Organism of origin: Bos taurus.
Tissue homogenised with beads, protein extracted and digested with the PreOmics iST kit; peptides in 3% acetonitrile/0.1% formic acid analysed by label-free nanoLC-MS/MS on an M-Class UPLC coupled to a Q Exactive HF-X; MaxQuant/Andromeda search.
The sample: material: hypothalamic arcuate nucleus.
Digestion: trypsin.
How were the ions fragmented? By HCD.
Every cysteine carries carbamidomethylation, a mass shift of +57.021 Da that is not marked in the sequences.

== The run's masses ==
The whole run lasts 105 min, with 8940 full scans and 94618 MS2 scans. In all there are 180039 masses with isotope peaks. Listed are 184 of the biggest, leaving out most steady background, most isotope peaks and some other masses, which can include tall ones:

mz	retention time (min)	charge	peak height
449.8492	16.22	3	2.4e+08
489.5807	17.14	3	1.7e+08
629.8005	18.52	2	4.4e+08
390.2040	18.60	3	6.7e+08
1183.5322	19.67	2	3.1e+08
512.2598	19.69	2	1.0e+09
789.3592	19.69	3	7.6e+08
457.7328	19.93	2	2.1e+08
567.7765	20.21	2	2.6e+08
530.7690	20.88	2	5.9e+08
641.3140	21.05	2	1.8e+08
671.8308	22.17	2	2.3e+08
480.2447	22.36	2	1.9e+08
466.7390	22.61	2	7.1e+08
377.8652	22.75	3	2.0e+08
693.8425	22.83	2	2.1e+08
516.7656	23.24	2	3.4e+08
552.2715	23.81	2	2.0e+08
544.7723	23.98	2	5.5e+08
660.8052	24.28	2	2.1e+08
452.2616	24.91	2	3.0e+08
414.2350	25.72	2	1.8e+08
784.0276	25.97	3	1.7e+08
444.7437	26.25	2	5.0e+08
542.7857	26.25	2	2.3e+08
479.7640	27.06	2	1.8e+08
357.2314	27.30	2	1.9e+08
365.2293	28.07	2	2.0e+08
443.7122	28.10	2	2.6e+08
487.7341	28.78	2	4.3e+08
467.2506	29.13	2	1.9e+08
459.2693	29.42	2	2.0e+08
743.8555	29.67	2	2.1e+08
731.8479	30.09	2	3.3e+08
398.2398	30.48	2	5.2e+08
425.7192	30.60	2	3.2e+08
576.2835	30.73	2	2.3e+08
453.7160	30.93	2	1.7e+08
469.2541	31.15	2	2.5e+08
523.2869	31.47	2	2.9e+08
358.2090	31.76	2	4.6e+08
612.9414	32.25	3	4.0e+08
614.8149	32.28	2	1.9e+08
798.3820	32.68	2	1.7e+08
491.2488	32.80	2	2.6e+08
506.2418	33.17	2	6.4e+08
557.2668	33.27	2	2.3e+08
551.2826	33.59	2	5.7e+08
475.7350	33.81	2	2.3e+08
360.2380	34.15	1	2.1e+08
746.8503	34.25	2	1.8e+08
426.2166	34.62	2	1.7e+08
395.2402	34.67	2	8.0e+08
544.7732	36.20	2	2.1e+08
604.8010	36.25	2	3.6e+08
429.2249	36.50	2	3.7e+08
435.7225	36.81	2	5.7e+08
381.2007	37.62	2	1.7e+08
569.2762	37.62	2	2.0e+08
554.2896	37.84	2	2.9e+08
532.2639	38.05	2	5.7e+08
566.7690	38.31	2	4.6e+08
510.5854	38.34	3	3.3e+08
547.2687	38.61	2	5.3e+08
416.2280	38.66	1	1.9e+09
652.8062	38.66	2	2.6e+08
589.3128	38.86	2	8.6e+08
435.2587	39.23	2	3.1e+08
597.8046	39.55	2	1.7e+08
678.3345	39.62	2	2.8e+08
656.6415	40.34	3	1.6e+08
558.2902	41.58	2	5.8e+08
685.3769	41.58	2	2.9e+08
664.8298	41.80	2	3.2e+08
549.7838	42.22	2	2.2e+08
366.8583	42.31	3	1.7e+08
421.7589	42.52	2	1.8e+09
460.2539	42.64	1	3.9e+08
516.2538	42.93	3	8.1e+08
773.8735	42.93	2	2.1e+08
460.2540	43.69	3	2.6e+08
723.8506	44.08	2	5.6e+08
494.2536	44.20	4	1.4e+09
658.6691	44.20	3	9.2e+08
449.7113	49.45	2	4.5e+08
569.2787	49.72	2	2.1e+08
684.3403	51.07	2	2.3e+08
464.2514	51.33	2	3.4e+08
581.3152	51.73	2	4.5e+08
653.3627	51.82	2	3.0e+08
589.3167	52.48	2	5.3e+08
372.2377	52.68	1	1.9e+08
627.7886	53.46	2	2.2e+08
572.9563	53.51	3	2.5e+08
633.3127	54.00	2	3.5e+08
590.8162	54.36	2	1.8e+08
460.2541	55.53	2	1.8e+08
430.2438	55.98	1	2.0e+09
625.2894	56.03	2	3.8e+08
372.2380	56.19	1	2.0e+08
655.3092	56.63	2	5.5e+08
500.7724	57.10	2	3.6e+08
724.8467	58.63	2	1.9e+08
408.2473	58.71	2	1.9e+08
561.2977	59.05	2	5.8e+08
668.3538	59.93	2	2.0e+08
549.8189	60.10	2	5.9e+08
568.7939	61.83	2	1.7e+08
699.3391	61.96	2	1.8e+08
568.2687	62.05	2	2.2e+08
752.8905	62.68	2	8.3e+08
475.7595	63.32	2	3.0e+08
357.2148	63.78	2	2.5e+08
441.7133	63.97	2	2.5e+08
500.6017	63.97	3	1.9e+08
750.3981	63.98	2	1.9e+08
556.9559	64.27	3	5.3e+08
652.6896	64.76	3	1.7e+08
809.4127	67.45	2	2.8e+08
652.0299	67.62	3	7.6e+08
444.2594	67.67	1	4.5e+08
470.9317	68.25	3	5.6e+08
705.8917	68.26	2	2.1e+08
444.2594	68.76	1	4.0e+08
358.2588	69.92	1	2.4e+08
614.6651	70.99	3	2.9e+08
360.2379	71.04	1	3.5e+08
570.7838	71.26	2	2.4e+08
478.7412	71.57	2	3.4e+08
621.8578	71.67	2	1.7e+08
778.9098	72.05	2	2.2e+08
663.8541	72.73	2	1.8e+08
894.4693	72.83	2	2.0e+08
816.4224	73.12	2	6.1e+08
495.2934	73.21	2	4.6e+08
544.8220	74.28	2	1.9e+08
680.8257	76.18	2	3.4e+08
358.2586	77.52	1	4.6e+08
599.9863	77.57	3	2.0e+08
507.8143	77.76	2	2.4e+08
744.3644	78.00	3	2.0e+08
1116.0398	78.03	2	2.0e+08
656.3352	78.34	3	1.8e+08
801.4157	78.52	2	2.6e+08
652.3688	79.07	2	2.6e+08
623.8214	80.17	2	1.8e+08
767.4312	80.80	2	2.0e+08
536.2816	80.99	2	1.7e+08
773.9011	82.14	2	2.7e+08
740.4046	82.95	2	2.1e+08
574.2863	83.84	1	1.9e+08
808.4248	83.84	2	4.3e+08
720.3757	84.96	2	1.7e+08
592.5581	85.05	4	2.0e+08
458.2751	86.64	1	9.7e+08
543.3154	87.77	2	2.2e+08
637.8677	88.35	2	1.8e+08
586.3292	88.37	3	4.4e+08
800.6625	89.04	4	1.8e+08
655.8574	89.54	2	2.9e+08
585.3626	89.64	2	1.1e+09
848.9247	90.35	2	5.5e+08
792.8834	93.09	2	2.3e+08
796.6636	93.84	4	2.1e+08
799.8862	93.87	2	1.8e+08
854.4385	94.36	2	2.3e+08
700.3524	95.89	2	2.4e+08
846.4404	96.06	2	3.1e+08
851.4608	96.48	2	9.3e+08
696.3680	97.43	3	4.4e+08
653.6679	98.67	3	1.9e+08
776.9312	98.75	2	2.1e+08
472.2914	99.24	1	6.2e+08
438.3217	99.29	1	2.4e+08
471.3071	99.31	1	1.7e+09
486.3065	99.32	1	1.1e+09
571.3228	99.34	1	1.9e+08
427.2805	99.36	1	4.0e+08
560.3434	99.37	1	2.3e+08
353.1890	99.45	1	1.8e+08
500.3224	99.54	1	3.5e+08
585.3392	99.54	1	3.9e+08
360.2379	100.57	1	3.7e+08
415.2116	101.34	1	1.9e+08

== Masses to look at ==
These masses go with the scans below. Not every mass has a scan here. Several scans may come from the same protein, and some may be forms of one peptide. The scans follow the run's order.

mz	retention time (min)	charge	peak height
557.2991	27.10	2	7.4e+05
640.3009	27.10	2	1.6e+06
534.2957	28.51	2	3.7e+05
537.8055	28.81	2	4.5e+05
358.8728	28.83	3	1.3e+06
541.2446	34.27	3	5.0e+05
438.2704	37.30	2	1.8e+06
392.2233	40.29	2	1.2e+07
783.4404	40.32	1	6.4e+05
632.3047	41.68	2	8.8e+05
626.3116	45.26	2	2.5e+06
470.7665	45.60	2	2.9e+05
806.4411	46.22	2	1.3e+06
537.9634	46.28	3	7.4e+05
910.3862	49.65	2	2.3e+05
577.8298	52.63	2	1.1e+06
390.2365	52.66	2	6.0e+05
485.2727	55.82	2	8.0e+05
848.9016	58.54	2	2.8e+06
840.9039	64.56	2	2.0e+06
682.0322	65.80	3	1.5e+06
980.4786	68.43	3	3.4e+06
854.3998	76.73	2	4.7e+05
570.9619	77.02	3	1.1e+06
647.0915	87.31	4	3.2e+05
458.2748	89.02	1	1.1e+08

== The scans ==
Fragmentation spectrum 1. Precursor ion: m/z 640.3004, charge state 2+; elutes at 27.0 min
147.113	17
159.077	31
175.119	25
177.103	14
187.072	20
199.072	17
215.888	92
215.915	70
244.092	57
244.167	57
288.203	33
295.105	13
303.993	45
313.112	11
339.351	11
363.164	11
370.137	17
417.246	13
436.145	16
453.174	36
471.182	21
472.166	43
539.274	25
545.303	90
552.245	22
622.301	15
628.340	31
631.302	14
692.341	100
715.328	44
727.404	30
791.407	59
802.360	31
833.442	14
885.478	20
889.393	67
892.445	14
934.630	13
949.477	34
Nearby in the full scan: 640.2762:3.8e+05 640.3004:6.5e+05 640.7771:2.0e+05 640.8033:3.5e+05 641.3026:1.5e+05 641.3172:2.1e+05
Call: ESNGTVM[+15.9949]GAELR
Probability correct: 0.99
From: Myosin light chain 4 (MYL4, A0AAA9SGS4)
Labelled peaks: {"y1": 175.119, "b2-18": 199.072, "y2": 288.203, "b3-18": 313.112, "b4-18": 370.137, "y3": 417.246, "b5-18": 471.182, "b5-17": 472.166, "y5": 545.303, "y6-64": 628.340, "y6": 692.341, "y7-64": 727.404, "y7": 791.407, "y9-64": 885.478, "y9": 949.477}
Probable co-eluting peptide: DAGFSSPDGSDPK, charge 2, m/z 640.28; its peaks: y1 147.113, b2 187.072, b3 244.092, y2 244.167, y7 715.328, y8 802.360, y9 889.393

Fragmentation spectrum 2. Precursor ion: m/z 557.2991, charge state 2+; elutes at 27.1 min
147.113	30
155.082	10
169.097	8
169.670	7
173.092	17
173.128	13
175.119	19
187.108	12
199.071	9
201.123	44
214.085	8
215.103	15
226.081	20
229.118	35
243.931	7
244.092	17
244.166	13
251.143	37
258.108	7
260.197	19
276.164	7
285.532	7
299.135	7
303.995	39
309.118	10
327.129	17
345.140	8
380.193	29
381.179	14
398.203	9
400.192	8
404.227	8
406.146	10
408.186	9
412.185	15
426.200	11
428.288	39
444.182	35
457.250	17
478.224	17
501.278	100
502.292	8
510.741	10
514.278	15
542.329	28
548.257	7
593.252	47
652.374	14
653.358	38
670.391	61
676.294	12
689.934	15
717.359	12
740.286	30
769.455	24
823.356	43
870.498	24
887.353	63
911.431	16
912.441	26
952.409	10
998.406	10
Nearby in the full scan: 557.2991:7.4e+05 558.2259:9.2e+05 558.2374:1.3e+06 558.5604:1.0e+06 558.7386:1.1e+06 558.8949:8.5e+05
Call: ENTVQNPALK
Probability correct: 0.99
From: FAD synthase (FLAD1, F6R6Q1)
Labelled peaks: {"y1": 147.113, "b2-18": 226.081, "b2": 244.092, "y2": 260.197, "b3-18": 327.129, "b3": 345.140, "b4-18": 426.200, "y4": 428.288, "y5": 542.329, "y6-17": 653.358, "y6": 670.391, "y7": 769.455, "y8": 870.498}
Probable co-eluting peptide: VEFM[+15.9949]DDTSR, charge 2, m/z 558.24; its peaks: y1 175.119, b2 229.118, y4 478.224, y5 593.252, y6 740.286, y7 887.353

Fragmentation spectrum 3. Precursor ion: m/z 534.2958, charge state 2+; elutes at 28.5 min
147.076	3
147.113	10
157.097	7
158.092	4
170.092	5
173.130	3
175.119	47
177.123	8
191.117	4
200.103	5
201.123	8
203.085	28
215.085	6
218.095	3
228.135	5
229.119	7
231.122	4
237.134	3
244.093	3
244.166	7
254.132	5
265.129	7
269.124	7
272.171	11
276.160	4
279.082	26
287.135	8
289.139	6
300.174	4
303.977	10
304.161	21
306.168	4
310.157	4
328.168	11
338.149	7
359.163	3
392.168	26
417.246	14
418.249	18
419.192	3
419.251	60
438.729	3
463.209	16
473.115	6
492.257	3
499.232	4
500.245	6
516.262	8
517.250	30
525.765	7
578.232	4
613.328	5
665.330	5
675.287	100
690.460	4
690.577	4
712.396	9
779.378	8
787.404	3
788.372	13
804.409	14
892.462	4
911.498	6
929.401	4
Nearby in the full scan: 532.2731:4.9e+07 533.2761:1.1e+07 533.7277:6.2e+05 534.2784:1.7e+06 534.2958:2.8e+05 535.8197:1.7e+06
Call: GVAQVISHEK
Probability correct: 0.90
From: tryptase (PRSS8, A0AAA9TPD0)
Labelled peaks: {"y1": 147.113, "b2": 157.097, "b3": 228.135, "y2": 276.160, "y4": 500.245, "y5": 613.328, "y6": 712.396, "y8": 911.498}

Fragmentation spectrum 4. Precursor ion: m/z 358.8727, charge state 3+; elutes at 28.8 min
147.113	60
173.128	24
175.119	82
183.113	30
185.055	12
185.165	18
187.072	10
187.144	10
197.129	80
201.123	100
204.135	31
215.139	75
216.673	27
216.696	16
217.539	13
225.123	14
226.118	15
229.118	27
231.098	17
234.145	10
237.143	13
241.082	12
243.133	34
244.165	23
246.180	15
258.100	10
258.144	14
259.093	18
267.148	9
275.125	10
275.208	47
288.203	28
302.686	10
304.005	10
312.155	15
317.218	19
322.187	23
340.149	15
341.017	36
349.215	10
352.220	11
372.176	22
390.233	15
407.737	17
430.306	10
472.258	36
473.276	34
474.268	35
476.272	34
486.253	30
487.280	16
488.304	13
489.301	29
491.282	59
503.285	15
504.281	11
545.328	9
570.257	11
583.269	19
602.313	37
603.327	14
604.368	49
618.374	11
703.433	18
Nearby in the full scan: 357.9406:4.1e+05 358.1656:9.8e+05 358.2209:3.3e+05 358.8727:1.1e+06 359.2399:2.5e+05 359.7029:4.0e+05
Call: LEEVLTDKK
Probability correct: 0.99
From: Glutathione-dependent dehydroascorbate reductase (LOC785216, E1BJ08)
Labelled peaks: {"y1": 147.113, "a2": 215.139, "b2-18": 225.123, "b2": 243.133, "y2": 275.208, "y5^2": 302.686, "y6^2": 352.220, "b3": 372.176, "y3": 390.233, "y7-18^2": 407.737, "y8-18^2": 472.258, "y4-18": 473.276, "y4": 491.282, "y5": 604.368, "y6": 703.433}

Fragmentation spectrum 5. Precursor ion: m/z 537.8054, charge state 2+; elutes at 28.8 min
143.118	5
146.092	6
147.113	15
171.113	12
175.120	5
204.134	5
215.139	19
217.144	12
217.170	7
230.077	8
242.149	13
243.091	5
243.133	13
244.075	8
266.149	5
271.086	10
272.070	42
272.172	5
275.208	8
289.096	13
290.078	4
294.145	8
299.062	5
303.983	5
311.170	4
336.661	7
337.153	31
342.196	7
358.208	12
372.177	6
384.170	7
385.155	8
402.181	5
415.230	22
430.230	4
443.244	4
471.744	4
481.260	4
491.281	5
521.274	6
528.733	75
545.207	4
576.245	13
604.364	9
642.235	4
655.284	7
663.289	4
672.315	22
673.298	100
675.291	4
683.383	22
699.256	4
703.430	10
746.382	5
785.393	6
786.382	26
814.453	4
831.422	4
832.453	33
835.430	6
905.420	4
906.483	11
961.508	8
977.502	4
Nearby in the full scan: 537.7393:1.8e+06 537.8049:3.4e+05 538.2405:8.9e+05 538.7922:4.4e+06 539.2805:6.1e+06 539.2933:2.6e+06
The same neutral mass as scan 4, at another charge and at about the same time. Shared peaks include scan 4's b2, b3, y1, y2, y4, y5 and y6.
Call: LEEVLTDKK
Probability correct: 0.90
From: Glutathione-dependent dehydroascorbate reductase (LOC785216, E1BJ08)
Labelled peaks: {"y1": 147.113, "a2": 215.139, "b2": 243.133, "y2": 275.208, "b3": 372.177, "y8^2": 481.260, "y4": 491.281, "y5": 604.364, "y6": 703.430, "y7-18": 814.453, "y8": 961.508}
Probable co-eluting peptide: VAASNIVQM[+15.9949]K, charge 2, m/z 538.79; its peaks: b2 171.113, b3 242.149, y2 294.145, y4 521.274, y7 835.430, y9 977.502

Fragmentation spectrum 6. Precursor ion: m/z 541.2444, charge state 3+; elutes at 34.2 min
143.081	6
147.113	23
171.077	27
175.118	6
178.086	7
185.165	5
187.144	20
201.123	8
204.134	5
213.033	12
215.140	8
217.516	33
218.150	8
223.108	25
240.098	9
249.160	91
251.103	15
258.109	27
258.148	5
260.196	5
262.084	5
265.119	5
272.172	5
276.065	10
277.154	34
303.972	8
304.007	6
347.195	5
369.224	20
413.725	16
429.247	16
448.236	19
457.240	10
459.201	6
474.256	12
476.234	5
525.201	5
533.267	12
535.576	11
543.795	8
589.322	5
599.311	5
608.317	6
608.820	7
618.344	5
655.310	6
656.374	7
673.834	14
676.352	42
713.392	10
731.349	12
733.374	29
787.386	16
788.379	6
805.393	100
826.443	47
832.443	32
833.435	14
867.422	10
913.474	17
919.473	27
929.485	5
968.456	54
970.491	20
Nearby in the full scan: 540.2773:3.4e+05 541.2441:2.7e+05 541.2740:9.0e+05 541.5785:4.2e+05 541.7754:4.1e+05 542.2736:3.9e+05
Call: CDMEEERVVPTEK
Probability correct: 0.90
From: Ras-related protein Rab-3B (RAB3B, P10948)
Labelled peaks: {"y1": 147.113, "y2-18": 258.148, "b2": 276.065, "y4": 474.256, "b8^2": 525.201, "precursor-17^3": 535.576, "y9^2": 543.795, "y10-18^2": 599.311, "y10^2": 608.317, "y10^2 isotope": 608.820, "y11^2": 673.834, "y12^2": 731.349}
Probable co-eluting peptide: IYESIEEAK, charge 2, m/z 541.27; its peaks: y2 218.150, b2 277.154, y3 347.195, y4 476.234, y5 589.322, y6 676.352, y7 805.393, y8 968.456

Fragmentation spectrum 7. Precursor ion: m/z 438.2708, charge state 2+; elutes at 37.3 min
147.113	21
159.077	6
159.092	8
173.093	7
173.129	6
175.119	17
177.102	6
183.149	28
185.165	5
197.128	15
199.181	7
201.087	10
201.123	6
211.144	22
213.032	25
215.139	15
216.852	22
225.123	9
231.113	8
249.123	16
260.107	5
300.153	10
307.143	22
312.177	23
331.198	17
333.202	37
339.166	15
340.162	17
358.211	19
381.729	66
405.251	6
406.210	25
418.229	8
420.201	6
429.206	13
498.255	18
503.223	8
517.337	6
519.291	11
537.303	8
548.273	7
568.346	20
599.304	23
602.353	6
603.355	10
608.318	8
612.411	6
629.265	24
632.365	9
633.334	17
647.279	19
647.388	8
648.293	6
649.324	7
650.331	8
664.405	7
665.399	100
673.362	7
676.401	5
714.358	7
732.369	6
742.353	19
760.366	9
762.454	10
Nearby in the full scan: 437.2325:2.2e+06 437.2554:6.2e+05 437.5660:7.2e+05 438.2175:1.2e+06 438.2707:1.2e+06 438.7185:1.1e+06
Call: IPPPLPNK
Probability correct: 0.99
From: Creatine kinase U-type, mitochondrial (CKMT1, Q9TTK8)
Labelled peaks: {"y1": 147.113, "a2": 183.149, "b2": 211.144, "y6^2": 333.202, "y3": 358.211, "y7^2": 381.729, "b4": 405.251, "internal PPLPN": 519.291, "y5": 568.346, "y6": 665.399, "y7": 762.454}

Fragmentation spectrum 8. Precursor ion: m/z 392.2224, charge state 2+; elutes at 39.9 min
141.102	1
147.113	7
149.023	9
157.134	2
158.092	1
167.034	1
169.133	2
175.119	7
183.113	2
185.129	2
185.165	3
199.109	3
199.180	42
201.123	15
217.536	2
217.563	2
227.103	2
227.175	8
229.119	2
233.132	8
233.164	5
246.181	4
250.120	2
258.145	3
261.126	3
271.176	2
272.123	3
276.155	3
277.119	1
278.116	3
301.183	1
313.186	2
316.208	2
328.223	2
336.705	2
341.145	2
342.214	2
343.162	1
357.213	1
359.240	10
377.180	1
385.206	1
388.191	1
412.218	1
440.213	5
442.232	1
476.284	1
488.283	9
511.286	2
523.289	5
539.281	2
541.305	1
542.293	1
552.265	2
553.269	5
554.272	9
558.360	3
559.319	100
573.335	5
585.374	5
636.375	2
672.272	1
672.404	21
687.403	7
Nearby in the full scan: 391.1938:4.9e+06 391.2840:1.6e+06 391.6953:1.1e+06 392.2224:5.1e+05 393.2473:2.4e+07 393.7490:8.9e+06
Call: [-17.0265]-QLAEALR
Probability correct: 0.90
From: Leucine rich repeat containing 73 (LRRC73, E1BFN1)
Labelled peaks: {"internal LA-28": 157.134, "y1-17": 158.092, "y1": 175.119, "internal LA": 185.129, "y2-17": 271.176, "internal AEA": 272.123, "y6^2": 336.705, "y3-17": 342.214, "y3": 359.240, "internal LAEA": 385.206, "y4": 488.283, "y5-18": 541.305, "y5-17": 542.293, "y5": 559.319, "y6": 672.404}

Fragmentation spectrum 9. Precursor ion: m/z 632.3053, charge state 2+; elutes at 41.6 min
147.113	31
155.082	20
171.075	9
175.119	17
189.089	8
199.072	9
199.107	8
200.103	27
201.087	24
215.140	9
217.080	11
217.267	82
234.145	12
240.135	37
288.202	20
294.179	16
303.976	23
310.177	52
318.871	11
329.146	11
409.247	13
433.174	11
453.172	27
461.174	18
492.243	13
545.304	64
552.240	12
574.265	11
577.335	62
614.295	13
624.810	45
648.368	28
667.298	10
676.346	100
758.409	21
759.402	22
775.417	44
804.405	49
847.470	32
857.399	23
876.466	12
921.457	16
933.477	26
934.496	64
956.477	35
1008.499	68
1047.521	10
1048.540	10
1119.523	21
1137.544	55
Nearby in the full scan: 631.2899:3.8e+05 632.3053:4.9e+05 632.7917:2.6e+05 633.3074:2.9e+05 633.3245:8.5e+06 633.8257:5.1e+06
Relative to scan 1, this peptide measures about 15.99 Da lighter. The peaks in common include that scan's y1, y2 and y5. Moved by the same mass: scan 1's y6 to 676.346, y7 to 775.417, y9 to 933.477.
Call: ESNGTVMGAELR
Probability correct: 0.99
From: Myosin light chain 4 (MYL4, A0AAA9SGS4)
Labelled peaks: {"y1": 175.119, "a2": 189.089, "b2-18": 199.072, "b2": 217.080, "y2": 288.202, "y5": 545.304, "y6": 676.346, "y7": 775.417, "y8": 876.466, "y9": 933.477, "y10": 1047.521}

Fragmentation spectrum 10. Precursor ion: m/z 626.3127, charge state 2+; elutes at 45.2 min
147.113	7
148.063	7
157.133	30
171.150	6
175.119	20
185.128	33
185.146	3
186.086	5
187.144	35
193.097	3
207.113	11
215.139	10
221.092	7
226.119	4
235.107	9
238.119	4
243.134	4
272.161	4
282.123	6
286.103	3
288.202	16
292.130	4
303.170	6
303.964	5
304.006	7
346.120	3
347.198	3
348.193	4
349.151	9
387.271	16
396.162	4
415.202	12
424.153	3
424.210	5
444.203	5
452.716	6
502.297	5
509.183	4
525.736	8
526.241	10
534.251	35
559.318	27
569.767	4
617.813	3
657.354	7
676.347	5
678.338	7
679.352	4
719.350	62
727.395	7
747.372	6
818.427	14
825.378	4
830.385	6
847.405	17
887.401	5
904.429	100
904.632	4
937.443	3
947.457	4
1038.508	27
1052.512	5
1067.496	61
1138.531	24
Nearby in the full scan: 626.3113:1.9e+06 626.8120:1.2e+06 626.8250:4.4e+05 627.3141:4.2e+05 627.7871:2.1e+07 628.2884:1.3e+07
Call: IAYGQCGDVLR
Probability correct: 0.99
From: Myosin light chain 4 (MYL4, A0AAA9SGS4)
Labelled peaks: {"a2": 157.133, "y1": 175.119, "b2": 185.128, "internal GQ": 186.086, "internal YG-28": 193.097, "internal AY-28": 207.113, "internal YG": 221.092, "internal AY": 235.107, "y2": 288.202, "internal AYG": 292.130, "internal GQC": 346.120, "b3": 348.193, "internal YGQ": 349.151, "y3": 387.271, "y7-18^2": 415.202, "y7^2": 424.210, "y8-17^2": 444.203, "y8^2": 452.716, "y4": 502.297, "internal YGQC": 509.183, "y9-17^2": 525.736, "y9-17^2 isotope": 526.241, "y9^2": 534.251, "y5": 559.318, "y10^2": 569.767, "y6": 719.350, "y7-17": 830.385, "y7": 847.405, "y8-17": 887.401, "y8": 904.429, "y9": 1067.496, "y10": 1138.531}

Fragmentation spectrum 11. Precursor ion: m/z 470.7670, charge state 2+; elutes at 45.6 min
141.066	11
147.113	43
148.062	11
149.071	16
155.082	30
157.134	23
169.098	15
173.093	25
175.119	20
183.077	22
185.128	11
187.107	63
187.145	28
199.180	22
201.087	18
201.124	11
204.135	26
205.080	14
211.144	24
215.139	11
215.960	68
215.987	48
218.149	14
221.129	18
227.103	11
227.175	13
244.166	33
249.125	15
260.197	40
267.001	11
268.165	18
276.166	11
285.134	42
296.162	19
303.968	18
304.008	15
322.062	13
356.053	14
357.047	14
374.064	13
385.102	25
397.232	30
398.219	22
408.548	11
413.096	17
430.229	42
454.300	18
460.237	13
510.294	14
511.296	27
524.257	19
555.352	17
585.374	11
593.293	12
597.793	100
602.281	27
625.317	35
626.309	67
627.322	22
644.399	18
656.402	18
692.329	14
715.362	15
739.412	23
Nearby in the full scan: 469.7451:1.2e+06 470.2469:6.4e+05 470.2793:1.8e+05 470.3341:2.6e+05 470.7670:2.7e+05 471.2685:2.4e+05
Call: FHIIPEGK
Probability correct: 0.99
From: Platelet endothelial cell adhesion molecule (PECAM1, P51866)
Labelled peaks: {"y1": 147.113, "y2-17": 187.107, "y2": 204.135, "b2": 285.134, "y7^2": 397.232, "b3": 398.219, "y4": 430.229, "y6": 656.402}

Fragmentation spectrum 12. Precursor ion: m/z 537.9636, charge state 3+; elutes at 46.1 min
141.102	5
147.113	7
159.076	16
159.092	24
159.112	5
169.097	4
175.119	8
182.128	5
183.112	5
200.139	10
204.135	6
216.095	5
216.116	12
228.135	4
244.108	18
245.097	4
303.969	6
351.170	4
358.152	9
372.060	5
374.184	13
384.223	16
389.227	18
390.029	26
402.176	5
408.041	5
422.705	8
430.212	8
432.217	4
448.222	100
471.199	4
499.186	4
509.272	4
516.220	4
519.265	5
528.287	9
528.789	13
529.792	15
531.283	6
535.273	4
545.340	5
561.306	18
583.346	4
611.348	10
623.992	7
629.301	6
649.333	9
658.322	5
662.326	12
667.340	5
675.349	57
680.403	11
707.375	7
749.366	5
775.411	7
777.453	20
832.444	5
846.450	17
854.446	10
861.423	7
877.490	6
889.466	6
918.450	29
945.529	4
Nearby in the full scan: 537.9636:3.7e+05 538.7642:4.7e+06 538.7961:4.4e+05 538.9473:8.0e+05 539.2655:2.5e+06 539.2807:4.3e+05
Call: PATAPAASPAPPPEPLK
Probability correct: 0.85
Close rivals: something unlisted, probability 0.15
From: Myosin light chain 4 (MYL4, A0AAA9SGS4)
Labelled peaks: {"a2": 141.102, "y1": 147.113, "b2": 169.097, "y7^2": 389.227, "b6": 509.272, "y5": 583.346, "b8-18": 649.333, "b8": 667.340, "y6": 680.403, "y7": 777.453}

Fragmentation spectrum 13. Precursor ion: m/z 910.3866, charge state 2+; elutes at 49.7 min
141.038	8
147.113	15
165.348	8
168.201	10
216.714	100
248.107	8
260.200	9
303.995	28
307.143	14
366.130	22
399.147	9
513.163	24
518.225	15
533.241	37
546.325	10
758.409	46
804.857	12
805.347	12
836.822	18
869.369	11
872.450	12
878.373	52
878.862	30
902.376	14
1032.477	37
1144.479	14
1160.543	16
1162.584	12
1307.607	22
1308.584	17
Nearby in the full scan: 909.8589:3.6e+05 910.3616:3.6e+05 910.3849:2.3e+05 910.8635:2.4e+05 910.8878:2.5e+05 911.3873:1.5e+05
Call: SDYM[+15.9949]FQCNPDGSAALK
Probability correct: 0.99
From: Glutathione synthetase (GSS, Q5EAC2)
Labelled peaks: {"y1": 147.113, "y2": 260.200, "b3": 366.130, "b4": 513.163, "y6": 546.325, "y8": 758.409, "y9": 872.450, "y10": 1032.477, "y11": 1160.543, "y12": 1307.607}

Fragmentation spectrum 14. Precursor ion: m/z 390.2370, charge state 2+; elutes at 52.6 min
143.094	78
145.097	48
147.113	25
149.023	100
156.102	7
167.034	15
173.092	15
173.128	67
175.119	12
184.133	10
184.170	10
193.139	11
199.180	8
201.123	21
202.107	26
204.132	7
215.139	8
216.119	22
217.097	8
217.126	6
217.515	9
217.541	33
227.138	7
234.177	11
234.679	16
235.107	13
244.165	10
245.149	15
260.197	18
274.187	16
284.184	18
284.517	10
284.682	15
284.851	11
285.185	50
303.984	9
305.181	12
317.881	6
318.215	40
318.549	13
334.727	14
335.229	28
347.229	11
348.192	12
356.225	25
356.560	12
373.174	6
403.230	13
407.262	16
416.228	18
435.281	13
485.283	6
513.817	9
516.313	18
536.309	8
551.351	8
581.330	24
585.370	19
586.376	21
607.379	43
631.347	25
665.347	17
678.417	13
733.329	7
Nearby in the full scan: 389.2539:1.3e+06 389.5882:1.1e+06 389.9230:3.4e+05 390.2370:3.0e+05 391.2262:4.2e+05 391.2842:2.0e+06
Call: TASIFLK
Probability correct: 0.90
From: Proton-coupled zinc antiporter SLC30A9, mitochondrial (SLC30A9, F1MDV2)
Labelled peaks: {"a2": 145.097, "y1": 147.113, "b2": 173.092, "y2": 260.197, "y3": 407.262, "y5": 607.379, "y6": 678.417}

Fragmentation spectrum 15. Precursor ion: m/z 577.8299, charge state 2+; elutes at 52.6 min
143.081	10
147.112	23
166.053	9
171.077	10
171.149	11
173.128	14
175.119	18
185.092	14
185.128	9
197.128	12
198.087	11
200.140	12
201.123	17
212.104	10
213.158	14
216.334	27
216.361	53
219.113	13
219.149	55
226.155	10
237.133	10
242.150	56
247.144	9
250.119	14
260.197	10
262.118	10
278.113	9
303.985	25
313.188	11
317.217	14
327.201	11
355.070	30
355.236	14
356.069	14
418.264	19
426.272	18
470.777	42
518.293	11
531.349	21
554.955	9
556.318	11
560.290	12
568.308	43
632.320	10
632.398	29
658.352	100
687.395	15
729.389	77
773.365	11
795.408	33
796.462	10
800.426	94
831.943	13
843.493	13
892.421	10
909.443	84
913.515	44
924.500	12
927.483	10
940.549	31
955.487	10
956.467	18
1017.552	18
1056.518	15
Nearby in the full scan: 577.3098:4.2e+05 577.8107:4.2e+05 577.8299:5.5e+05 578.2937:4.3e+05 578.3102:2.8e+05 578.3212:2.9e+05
Call: AAVLAAPSGLER
Probability correct: 0.99
From: Interferon regulatory factor 2 binding protein like (IRF2BPL, A0ABI0NYR9)
Labelled peaks: {"b2": 143.081, "y1": 175.119, "b3": 242.150, "b4": 355.236, "b5": 426.272, "y6": 658.352, "y7": 729.389, "y8": 800.426, "y9": 913.515}

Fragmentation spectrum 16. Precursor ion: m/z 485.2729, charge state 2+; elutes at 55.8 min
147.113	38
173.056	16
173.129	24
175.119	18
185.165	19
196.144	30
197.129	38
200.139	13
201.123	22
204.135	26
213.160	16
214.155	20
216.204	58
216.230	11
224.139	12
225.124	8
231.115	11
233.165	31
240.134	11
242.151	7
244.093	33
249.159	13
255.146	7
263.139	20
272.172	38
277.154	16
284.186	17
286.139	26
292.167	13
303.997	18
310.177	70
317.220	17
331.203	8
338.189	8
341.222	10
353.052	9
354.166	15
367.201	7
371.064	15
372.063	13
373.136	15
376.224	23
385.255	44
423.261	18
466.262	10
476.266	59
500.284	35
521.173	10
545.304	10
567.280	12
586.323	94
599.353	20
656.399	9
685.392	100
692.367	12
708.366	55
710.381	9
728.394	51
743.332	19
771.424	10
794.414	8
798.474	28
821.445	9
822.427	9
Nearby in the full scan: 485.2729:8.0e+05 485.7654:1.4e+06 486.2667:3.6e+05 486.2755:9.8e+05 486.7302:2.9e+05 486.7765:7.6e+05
Call: QIEVDIPR
Probability correct: 0.99
From: TBC domain-containing protein kinase-like protein (TBCK, F1MSR5)
Labelled peaks: {"y1": 175.119, "a2": 214.155, "b2-18": 224.139, "b2-17": 225.124, "b2": 242.151, "y2-17": 255.146, "y2": 272.172, "b3-17": 354.166, "y3": 385.255, "precursor-18^2": 476.266, "y4": 500.284, "b5-18": 567.280, "y5": 599.353, "y6-18": 710.381, "y6": 728.394}
Probable co-eluting peptide: GDIVYIYK, charge 2, m/z 485.77; its peaks: y1 147.113, b2 173.056, b3 286.139, y2 310.177, y3 423.261, y4 586.323, y5 685.392, y6 798.474

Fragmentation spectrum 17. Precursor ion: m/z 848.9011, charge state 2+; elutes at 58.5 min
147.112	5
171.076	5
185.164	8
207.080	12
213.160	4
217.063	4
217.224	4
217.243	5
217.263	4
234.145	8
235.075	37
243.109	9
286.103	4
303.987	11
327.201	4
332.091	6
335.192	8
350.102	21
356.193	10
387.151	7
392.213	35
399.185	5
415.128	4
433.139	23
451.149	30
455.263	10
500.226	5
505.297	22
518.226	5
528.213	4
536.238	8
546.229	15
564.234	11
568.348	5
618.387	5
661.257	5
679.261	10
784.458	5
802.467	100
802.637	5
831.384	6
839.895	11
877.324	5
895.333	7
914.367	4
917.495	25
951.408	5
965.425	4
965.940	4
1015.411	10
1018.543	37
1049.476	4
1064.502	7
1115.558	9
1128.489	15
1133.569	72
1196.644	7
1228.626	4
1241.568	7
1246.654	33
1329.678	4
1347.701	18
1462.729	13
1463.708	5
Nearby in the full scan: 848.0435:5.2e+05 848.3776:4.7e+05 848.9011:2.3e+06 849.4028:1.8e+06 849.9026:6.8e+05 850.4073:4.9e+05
Call: M[+15.9949]SDTLDTDPSLLGTSK
Probability correct: 0.99
From: Ras-related protein Rab-3B (RAB3B, P10948)
Labelled peaks: {"y1": 147.112, "b2-64": 171.076, "a2": 207.080, "b2-18": 217.063, "y2": 234.145, "b2": 235.075, "b3-64": 286.103, "b3-18": 332.091, "y3": 335.192, "b3": 350.102, "b4-64": 387.151, "y4": 392.213, "b4-18": 433.139, "b4": 451.149, "y5": 505.297, "a5": 536.238, "b5-18": 546.229, "b5": 564.234, "y6": 618.387, "b6": 679.261, "y8-18": 784.458, "y8": 802.467, "precursor-18^2": 839.895, "b8-18": 877.324, "b8": 895.333, "y9": 917.495, "y10": 1018.543, "y11-18": 1115.558, "y11": 1133.569, "y12": 1246.654, "y13-18": 1329.678, "y13": 1347.701, "y14": 1462.729}
Probable co-eluting peptide: VINQILTEM[+15.9949]DGMSTK, charge 2, m/z 848.42; its peaks: b2 213.160, b3 327.201, b4 455.263, b5 568.348, y9 1015.411, y10 1128.489, y11 1241.568

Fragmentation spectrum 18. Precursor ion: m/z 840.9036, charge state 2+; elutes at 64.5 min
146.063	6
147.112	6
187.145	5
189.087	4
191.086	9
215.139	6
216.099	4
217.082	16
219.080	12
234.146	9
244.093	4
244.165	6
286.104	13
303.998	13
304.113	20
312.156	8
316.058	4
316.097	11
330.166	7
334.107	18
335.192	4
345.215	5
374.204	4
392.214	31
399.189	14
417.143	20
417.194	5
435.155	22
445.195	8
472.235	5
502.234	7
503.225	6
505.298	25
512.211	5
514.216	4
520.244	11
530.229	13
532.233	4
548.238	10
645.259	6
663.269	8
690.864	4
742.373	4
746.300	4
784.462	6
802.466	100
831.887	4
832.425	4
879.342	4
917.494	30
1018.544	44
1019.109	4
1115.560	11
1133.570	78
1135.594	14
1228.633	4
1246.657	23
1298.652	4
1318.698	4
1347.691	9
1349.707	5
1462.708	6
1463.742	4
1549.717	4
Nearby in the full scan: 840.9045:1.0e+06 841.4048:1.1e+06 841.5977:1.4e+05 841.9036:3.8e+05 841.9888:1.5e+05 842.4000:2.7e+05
Relative to scan 17, the neutral mass is about 16.00 Da lighter. The peaks in common include that scan's y4, y5, y8, y9, y10, y11, y12 and y13. Shifted by that mass: scan 17's b2 to 219.080, b3 to 334.107, b4 to 435.155, b5 to 548.238, b6 to 663.269.
Call: MSDTLDTDPSLLGTSK
Probability correct: 0.99
From: Ras-related protein Rab-3B (RAB3B, P10948)
Labelled peaks: {"y1": 147.112, "internal TL-28": 187.145, "internal TS": 189.087, "a2": 191.086, "internal TL": 215.139, "internal DT": 217.082, "b2": 219.080, "y2": 234.146, "internal SDT-18": 286.104, "internal SDT": 304.113, "internal DTL-18": 312.156, "b3-18": 316.097, "internal DTL": 330.166, "b3": 334.107, "y3": 335.192, "y4-18": 374.204, "y4": 392.214, "b4-18": 417.143, "b4": 435.155, "internal DTLD": 445.195, "y5": 505.298, "a5": 520.244, "b5-18": 530.229, "b5": 548.238, "b6-18": 645.259, "b6": 663.269, "b7-18": 746.300, "y8-18": 784.462, "y8": 802.466, "b8": 879.342, "y9": 917.494, "y10": 1018.544, "y11-18": 1115.560, "y11": 1133.570, "y12-18": 1228.633, "y12": 1246.657, "y13": 1347.691}

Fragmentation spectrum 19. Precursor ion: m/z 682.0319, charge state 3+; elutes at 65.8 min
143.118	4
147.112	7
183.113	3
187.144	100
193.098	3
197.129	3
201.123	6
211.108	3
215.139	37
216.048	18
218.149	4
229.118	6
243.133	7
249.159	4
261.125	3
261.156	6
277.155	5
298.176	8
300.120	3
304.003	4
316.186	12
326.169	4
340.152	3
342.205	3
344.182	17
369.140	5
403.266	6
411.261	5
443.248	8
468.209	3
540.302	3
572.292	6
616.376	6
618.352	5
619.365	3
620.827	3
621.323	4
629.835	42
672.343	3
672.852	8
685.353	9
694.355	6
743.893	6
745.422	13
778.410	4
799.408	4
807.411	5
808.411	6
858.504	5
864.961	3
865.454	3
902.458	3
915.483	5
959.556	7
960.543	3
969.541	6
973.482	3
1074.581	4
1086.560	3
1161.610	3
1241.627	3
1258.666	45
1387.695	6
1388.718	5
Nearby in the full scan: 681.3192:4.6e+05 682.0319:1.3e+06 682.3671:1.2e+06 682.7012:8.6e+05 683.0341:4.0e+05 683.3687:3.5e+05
Call: TITHPRLCQYVDISRGK
Probability correct: 0.25
Close rivals: something unlisted, probability 0.75
From: TBC domain-containing protein kinase-like protein (TBCK, F1MSR5), if the peptide is right
Labelled peaks: {"y1": 147.112, "a2": 187.144, "b2-18": 197.129, "b2": 215.139, "b3-18": 298.176, "b3": 316.186, "b11^2": 685.353, "b13^2": 799.408, "y14^2": 864.961, "y15^2": 915.483}

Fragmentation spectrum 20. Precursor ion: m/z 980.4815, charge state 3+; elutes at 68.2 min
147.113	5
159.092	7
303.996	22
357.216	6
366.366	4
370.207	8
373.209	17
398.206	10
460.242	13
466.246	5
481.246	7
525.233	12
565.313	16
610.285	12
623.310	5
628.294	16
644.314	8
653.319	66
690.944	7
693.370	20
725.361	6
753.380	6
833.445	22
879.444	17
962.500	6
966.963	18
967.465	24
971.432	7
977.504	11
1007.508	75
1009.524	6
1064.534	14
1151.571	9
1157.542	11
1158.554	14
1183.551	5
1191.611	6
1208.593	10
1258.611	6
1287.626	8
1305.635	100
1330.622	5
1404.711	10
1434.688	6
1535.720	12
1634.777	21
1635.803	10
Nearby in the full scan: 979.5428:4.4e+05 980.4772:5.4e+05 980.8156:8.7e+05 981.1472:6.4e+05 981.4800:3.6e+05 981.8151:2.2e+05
Call: none found

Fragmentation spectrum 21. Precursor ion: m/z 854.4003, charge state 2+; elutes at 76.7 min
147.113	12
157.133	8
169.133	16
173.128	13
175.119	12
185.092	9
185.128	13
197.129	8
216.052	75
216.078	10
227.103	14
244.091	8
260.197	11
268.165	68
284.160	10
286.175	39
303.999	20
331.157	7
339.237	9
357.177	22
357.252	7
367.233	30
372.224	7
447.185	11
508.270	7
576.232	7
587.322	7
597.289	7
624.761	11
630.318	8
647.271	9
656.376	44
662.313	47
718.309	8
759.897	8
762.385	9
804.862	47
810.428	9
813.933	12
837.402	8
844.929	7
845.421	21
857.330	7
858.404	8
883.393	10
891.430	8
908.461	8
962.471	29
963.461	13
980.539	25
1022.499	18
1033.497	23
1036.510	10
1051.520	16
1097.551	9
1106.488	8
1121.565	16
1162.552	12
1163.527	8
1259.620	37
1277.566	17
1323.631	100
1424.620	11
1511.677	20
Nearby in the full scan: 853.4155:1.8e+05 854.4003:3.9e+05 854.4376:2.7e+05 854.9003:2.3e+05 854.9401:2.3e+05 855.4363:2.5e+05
Call: VPSFDEAAENMGAELK
Probability correct: 0.99
From: Proton-coupled zinc antiporter SLC30A9, mitochondrial (SLC30A9, F1MDV2)
Labelled peaks: {"y1": 147.113, "a2": 169.133, "b2": 197.129, "y2": 260.197, "b3": 284.160, "internal PSFD": 447.185, "internal PSFDE": 576.232, "y6-18": 630.318, "internal PSFDEA": 647.271, "y7": 762.385, "y15^2": 804.862, "y8": 891.430, "y9": 962.471, "y10": 1033.497, "y11": 1162.552, "y12": 1277.566, "y13": 1424.620, "y14": 1511.677}

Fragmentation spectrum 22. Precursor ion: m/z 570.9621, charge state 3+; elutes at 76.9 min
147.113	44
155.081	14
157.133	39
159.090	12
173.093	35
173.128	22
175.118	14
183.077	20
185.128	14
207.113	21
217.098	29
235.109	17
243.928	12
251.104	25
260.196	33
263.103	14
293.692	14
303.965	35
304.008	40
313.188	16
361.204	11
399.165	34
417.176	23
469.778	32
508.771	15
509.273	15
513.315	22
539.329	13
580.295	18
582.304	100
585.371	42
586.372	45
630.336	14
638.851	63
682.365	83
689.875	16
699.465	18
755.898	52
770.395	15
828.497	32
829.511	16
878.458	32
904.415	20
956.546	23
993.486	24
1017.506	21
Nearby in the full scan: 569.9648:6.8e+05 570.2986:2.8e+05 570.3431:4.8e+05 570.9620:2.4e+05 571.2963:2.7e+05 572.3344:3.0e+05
Call: EAFSLFDRTPTGELK
Probability correct: 0.99
From: Myosin light chain 4 (MYL4, A0AAA9SGS4)
Labelled peaks: {"y1": 147.113, "a2": 173.093, "b2-18": 183.077, "y2": 260.196, "b4-18": 417.176, "y9^2": 508.771, "y9^2 isotope": 509.273, "y10^2": 582.304, "y11-17^2": 630.336, "y11^2": 638.851, "y12^2": 682.365, "y13^2": 755.898}

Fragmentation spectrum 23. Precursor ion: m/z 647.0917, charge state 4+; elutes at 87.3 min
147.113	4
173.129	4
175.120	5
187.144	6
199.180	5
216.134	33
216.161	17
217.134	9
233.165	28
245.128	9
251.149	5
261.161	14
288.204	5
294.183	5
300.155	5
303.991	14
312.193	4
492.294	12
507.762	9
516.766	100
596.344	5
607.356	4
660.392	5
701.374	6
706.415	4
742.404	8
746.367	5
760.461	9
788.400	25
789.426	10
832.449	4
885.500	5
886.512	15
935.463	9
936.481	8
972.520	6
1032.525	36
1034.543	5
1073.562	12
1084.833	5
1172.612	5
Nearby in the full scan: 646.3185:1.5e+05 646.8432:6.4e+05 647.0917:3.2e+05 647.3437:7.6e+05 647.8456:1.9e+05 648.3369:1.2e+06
Call: ILSHGVTSFCPTLVTSPLEVYHK
Probability correct: 0.90
From: N-acetylglucosamine-6-phosphate deacetylase (AMDHD2, A7MBC0)
Labelled peaks: {"y1": 147.113, "a2": 199.180, "b4-18^2": 217.134, "b6": 607.356, "y13^2": 742.404, "y7": 885.500, "y8": 972.520, "y9": 1073.562, "y10": 1172.612}

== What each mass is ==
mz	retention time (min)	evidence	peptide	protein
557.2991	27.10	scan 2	ENTVQNPALK	FLAD1
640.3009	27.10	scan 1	ESNGTVM[+15.9949]GAELR	MYL4
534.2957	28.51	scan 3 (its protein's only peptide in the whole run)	GVAQVISHEK	PRSS8 (rests on one peptide)
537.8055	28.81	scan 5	LEEVLTDKK	Glutathione-dependent dehydroascorbate reductase (E1BJ08)
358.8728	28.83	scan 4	LEEVLTDKK	Glutathione-dependent dehydroascorbate reductase (E1BJ08)
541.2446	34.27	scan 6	CDMEEERVVPTEK	RAB3B
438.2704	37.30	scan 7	IPPPLPNK	CKMT1
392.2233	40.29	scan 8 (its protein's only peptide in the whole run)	[-17.0265]-QLAEALR	LRRC73 (rests on one peptide)
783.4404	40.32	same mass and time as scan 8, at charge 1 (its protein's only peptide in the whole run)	[-17.0265]-QLAEALR	LRRC73 (rests on one peptide)
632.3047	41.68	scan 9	ESNGTVMGAELR	MYL4
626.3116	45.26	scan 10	IAYGQCGDVLR	MYL4
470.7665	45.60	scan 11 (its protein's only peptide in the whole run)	FHIIPEGK	PECAM1 (rests on one peptide)
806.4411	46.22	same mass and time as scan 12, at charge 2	PATAPAASPAPPPEPLK	MYL4
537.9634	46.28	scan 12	PATAPAASPAPPPEPLK	MYL4
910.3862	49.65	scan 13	SDYM[+15.9949]FQCNPDGSAALK	GSS
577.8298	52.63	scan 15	AAVLAAPSGLER	IRF2BPL
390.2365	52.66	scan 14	TASIFLK	SLC30A9
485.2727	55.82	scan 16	QIEVDIPR	TBCK
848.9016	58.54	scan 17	M[+15.9949]SDTLDTDPSLLGTSK	RAB3B
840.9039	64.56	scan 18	MSDTLDTDPSLLGTSK	RAB3B
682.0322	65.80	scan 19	TITHPRLCQYVDISRGK (only a guess)	TBCK, if the peptide is right
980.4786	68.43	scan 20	not assigned	-
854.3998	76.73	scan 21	VPSFDEAAENMGAELK	SLC30A9
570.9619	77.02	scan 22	EAFSLFDRTPTGELK	MYL4
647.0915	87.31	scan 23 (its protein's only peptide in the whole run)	ILSHGVTSFCPTLVTSPLEVYHK	AMDHD2 (rests on one peptide)
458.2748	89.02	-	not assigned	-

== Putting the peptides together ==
- Scans 1, 9, 10, 12 and 22: 4 peptides of Myosin light chain 4 (MYL4, A0AAA9SGS4). These scans cover residues 109-125, 148-173 and 235-246 of its 287 residues.
- Scans 6, 17 and 18: 2 peptides of Ras-related protein Rab-3B (RAB3B, P10948). These scans cover residues 137-149 and 187-202 of its 219 residues.
- Scans 14 and 21: 2 peptides of Proton-coupled zinc antiporter SLC30A9, mitochondrial (SLC30A9, F1MDV2). These scans cover residues 82-97 and 226-232 of its 566 residues.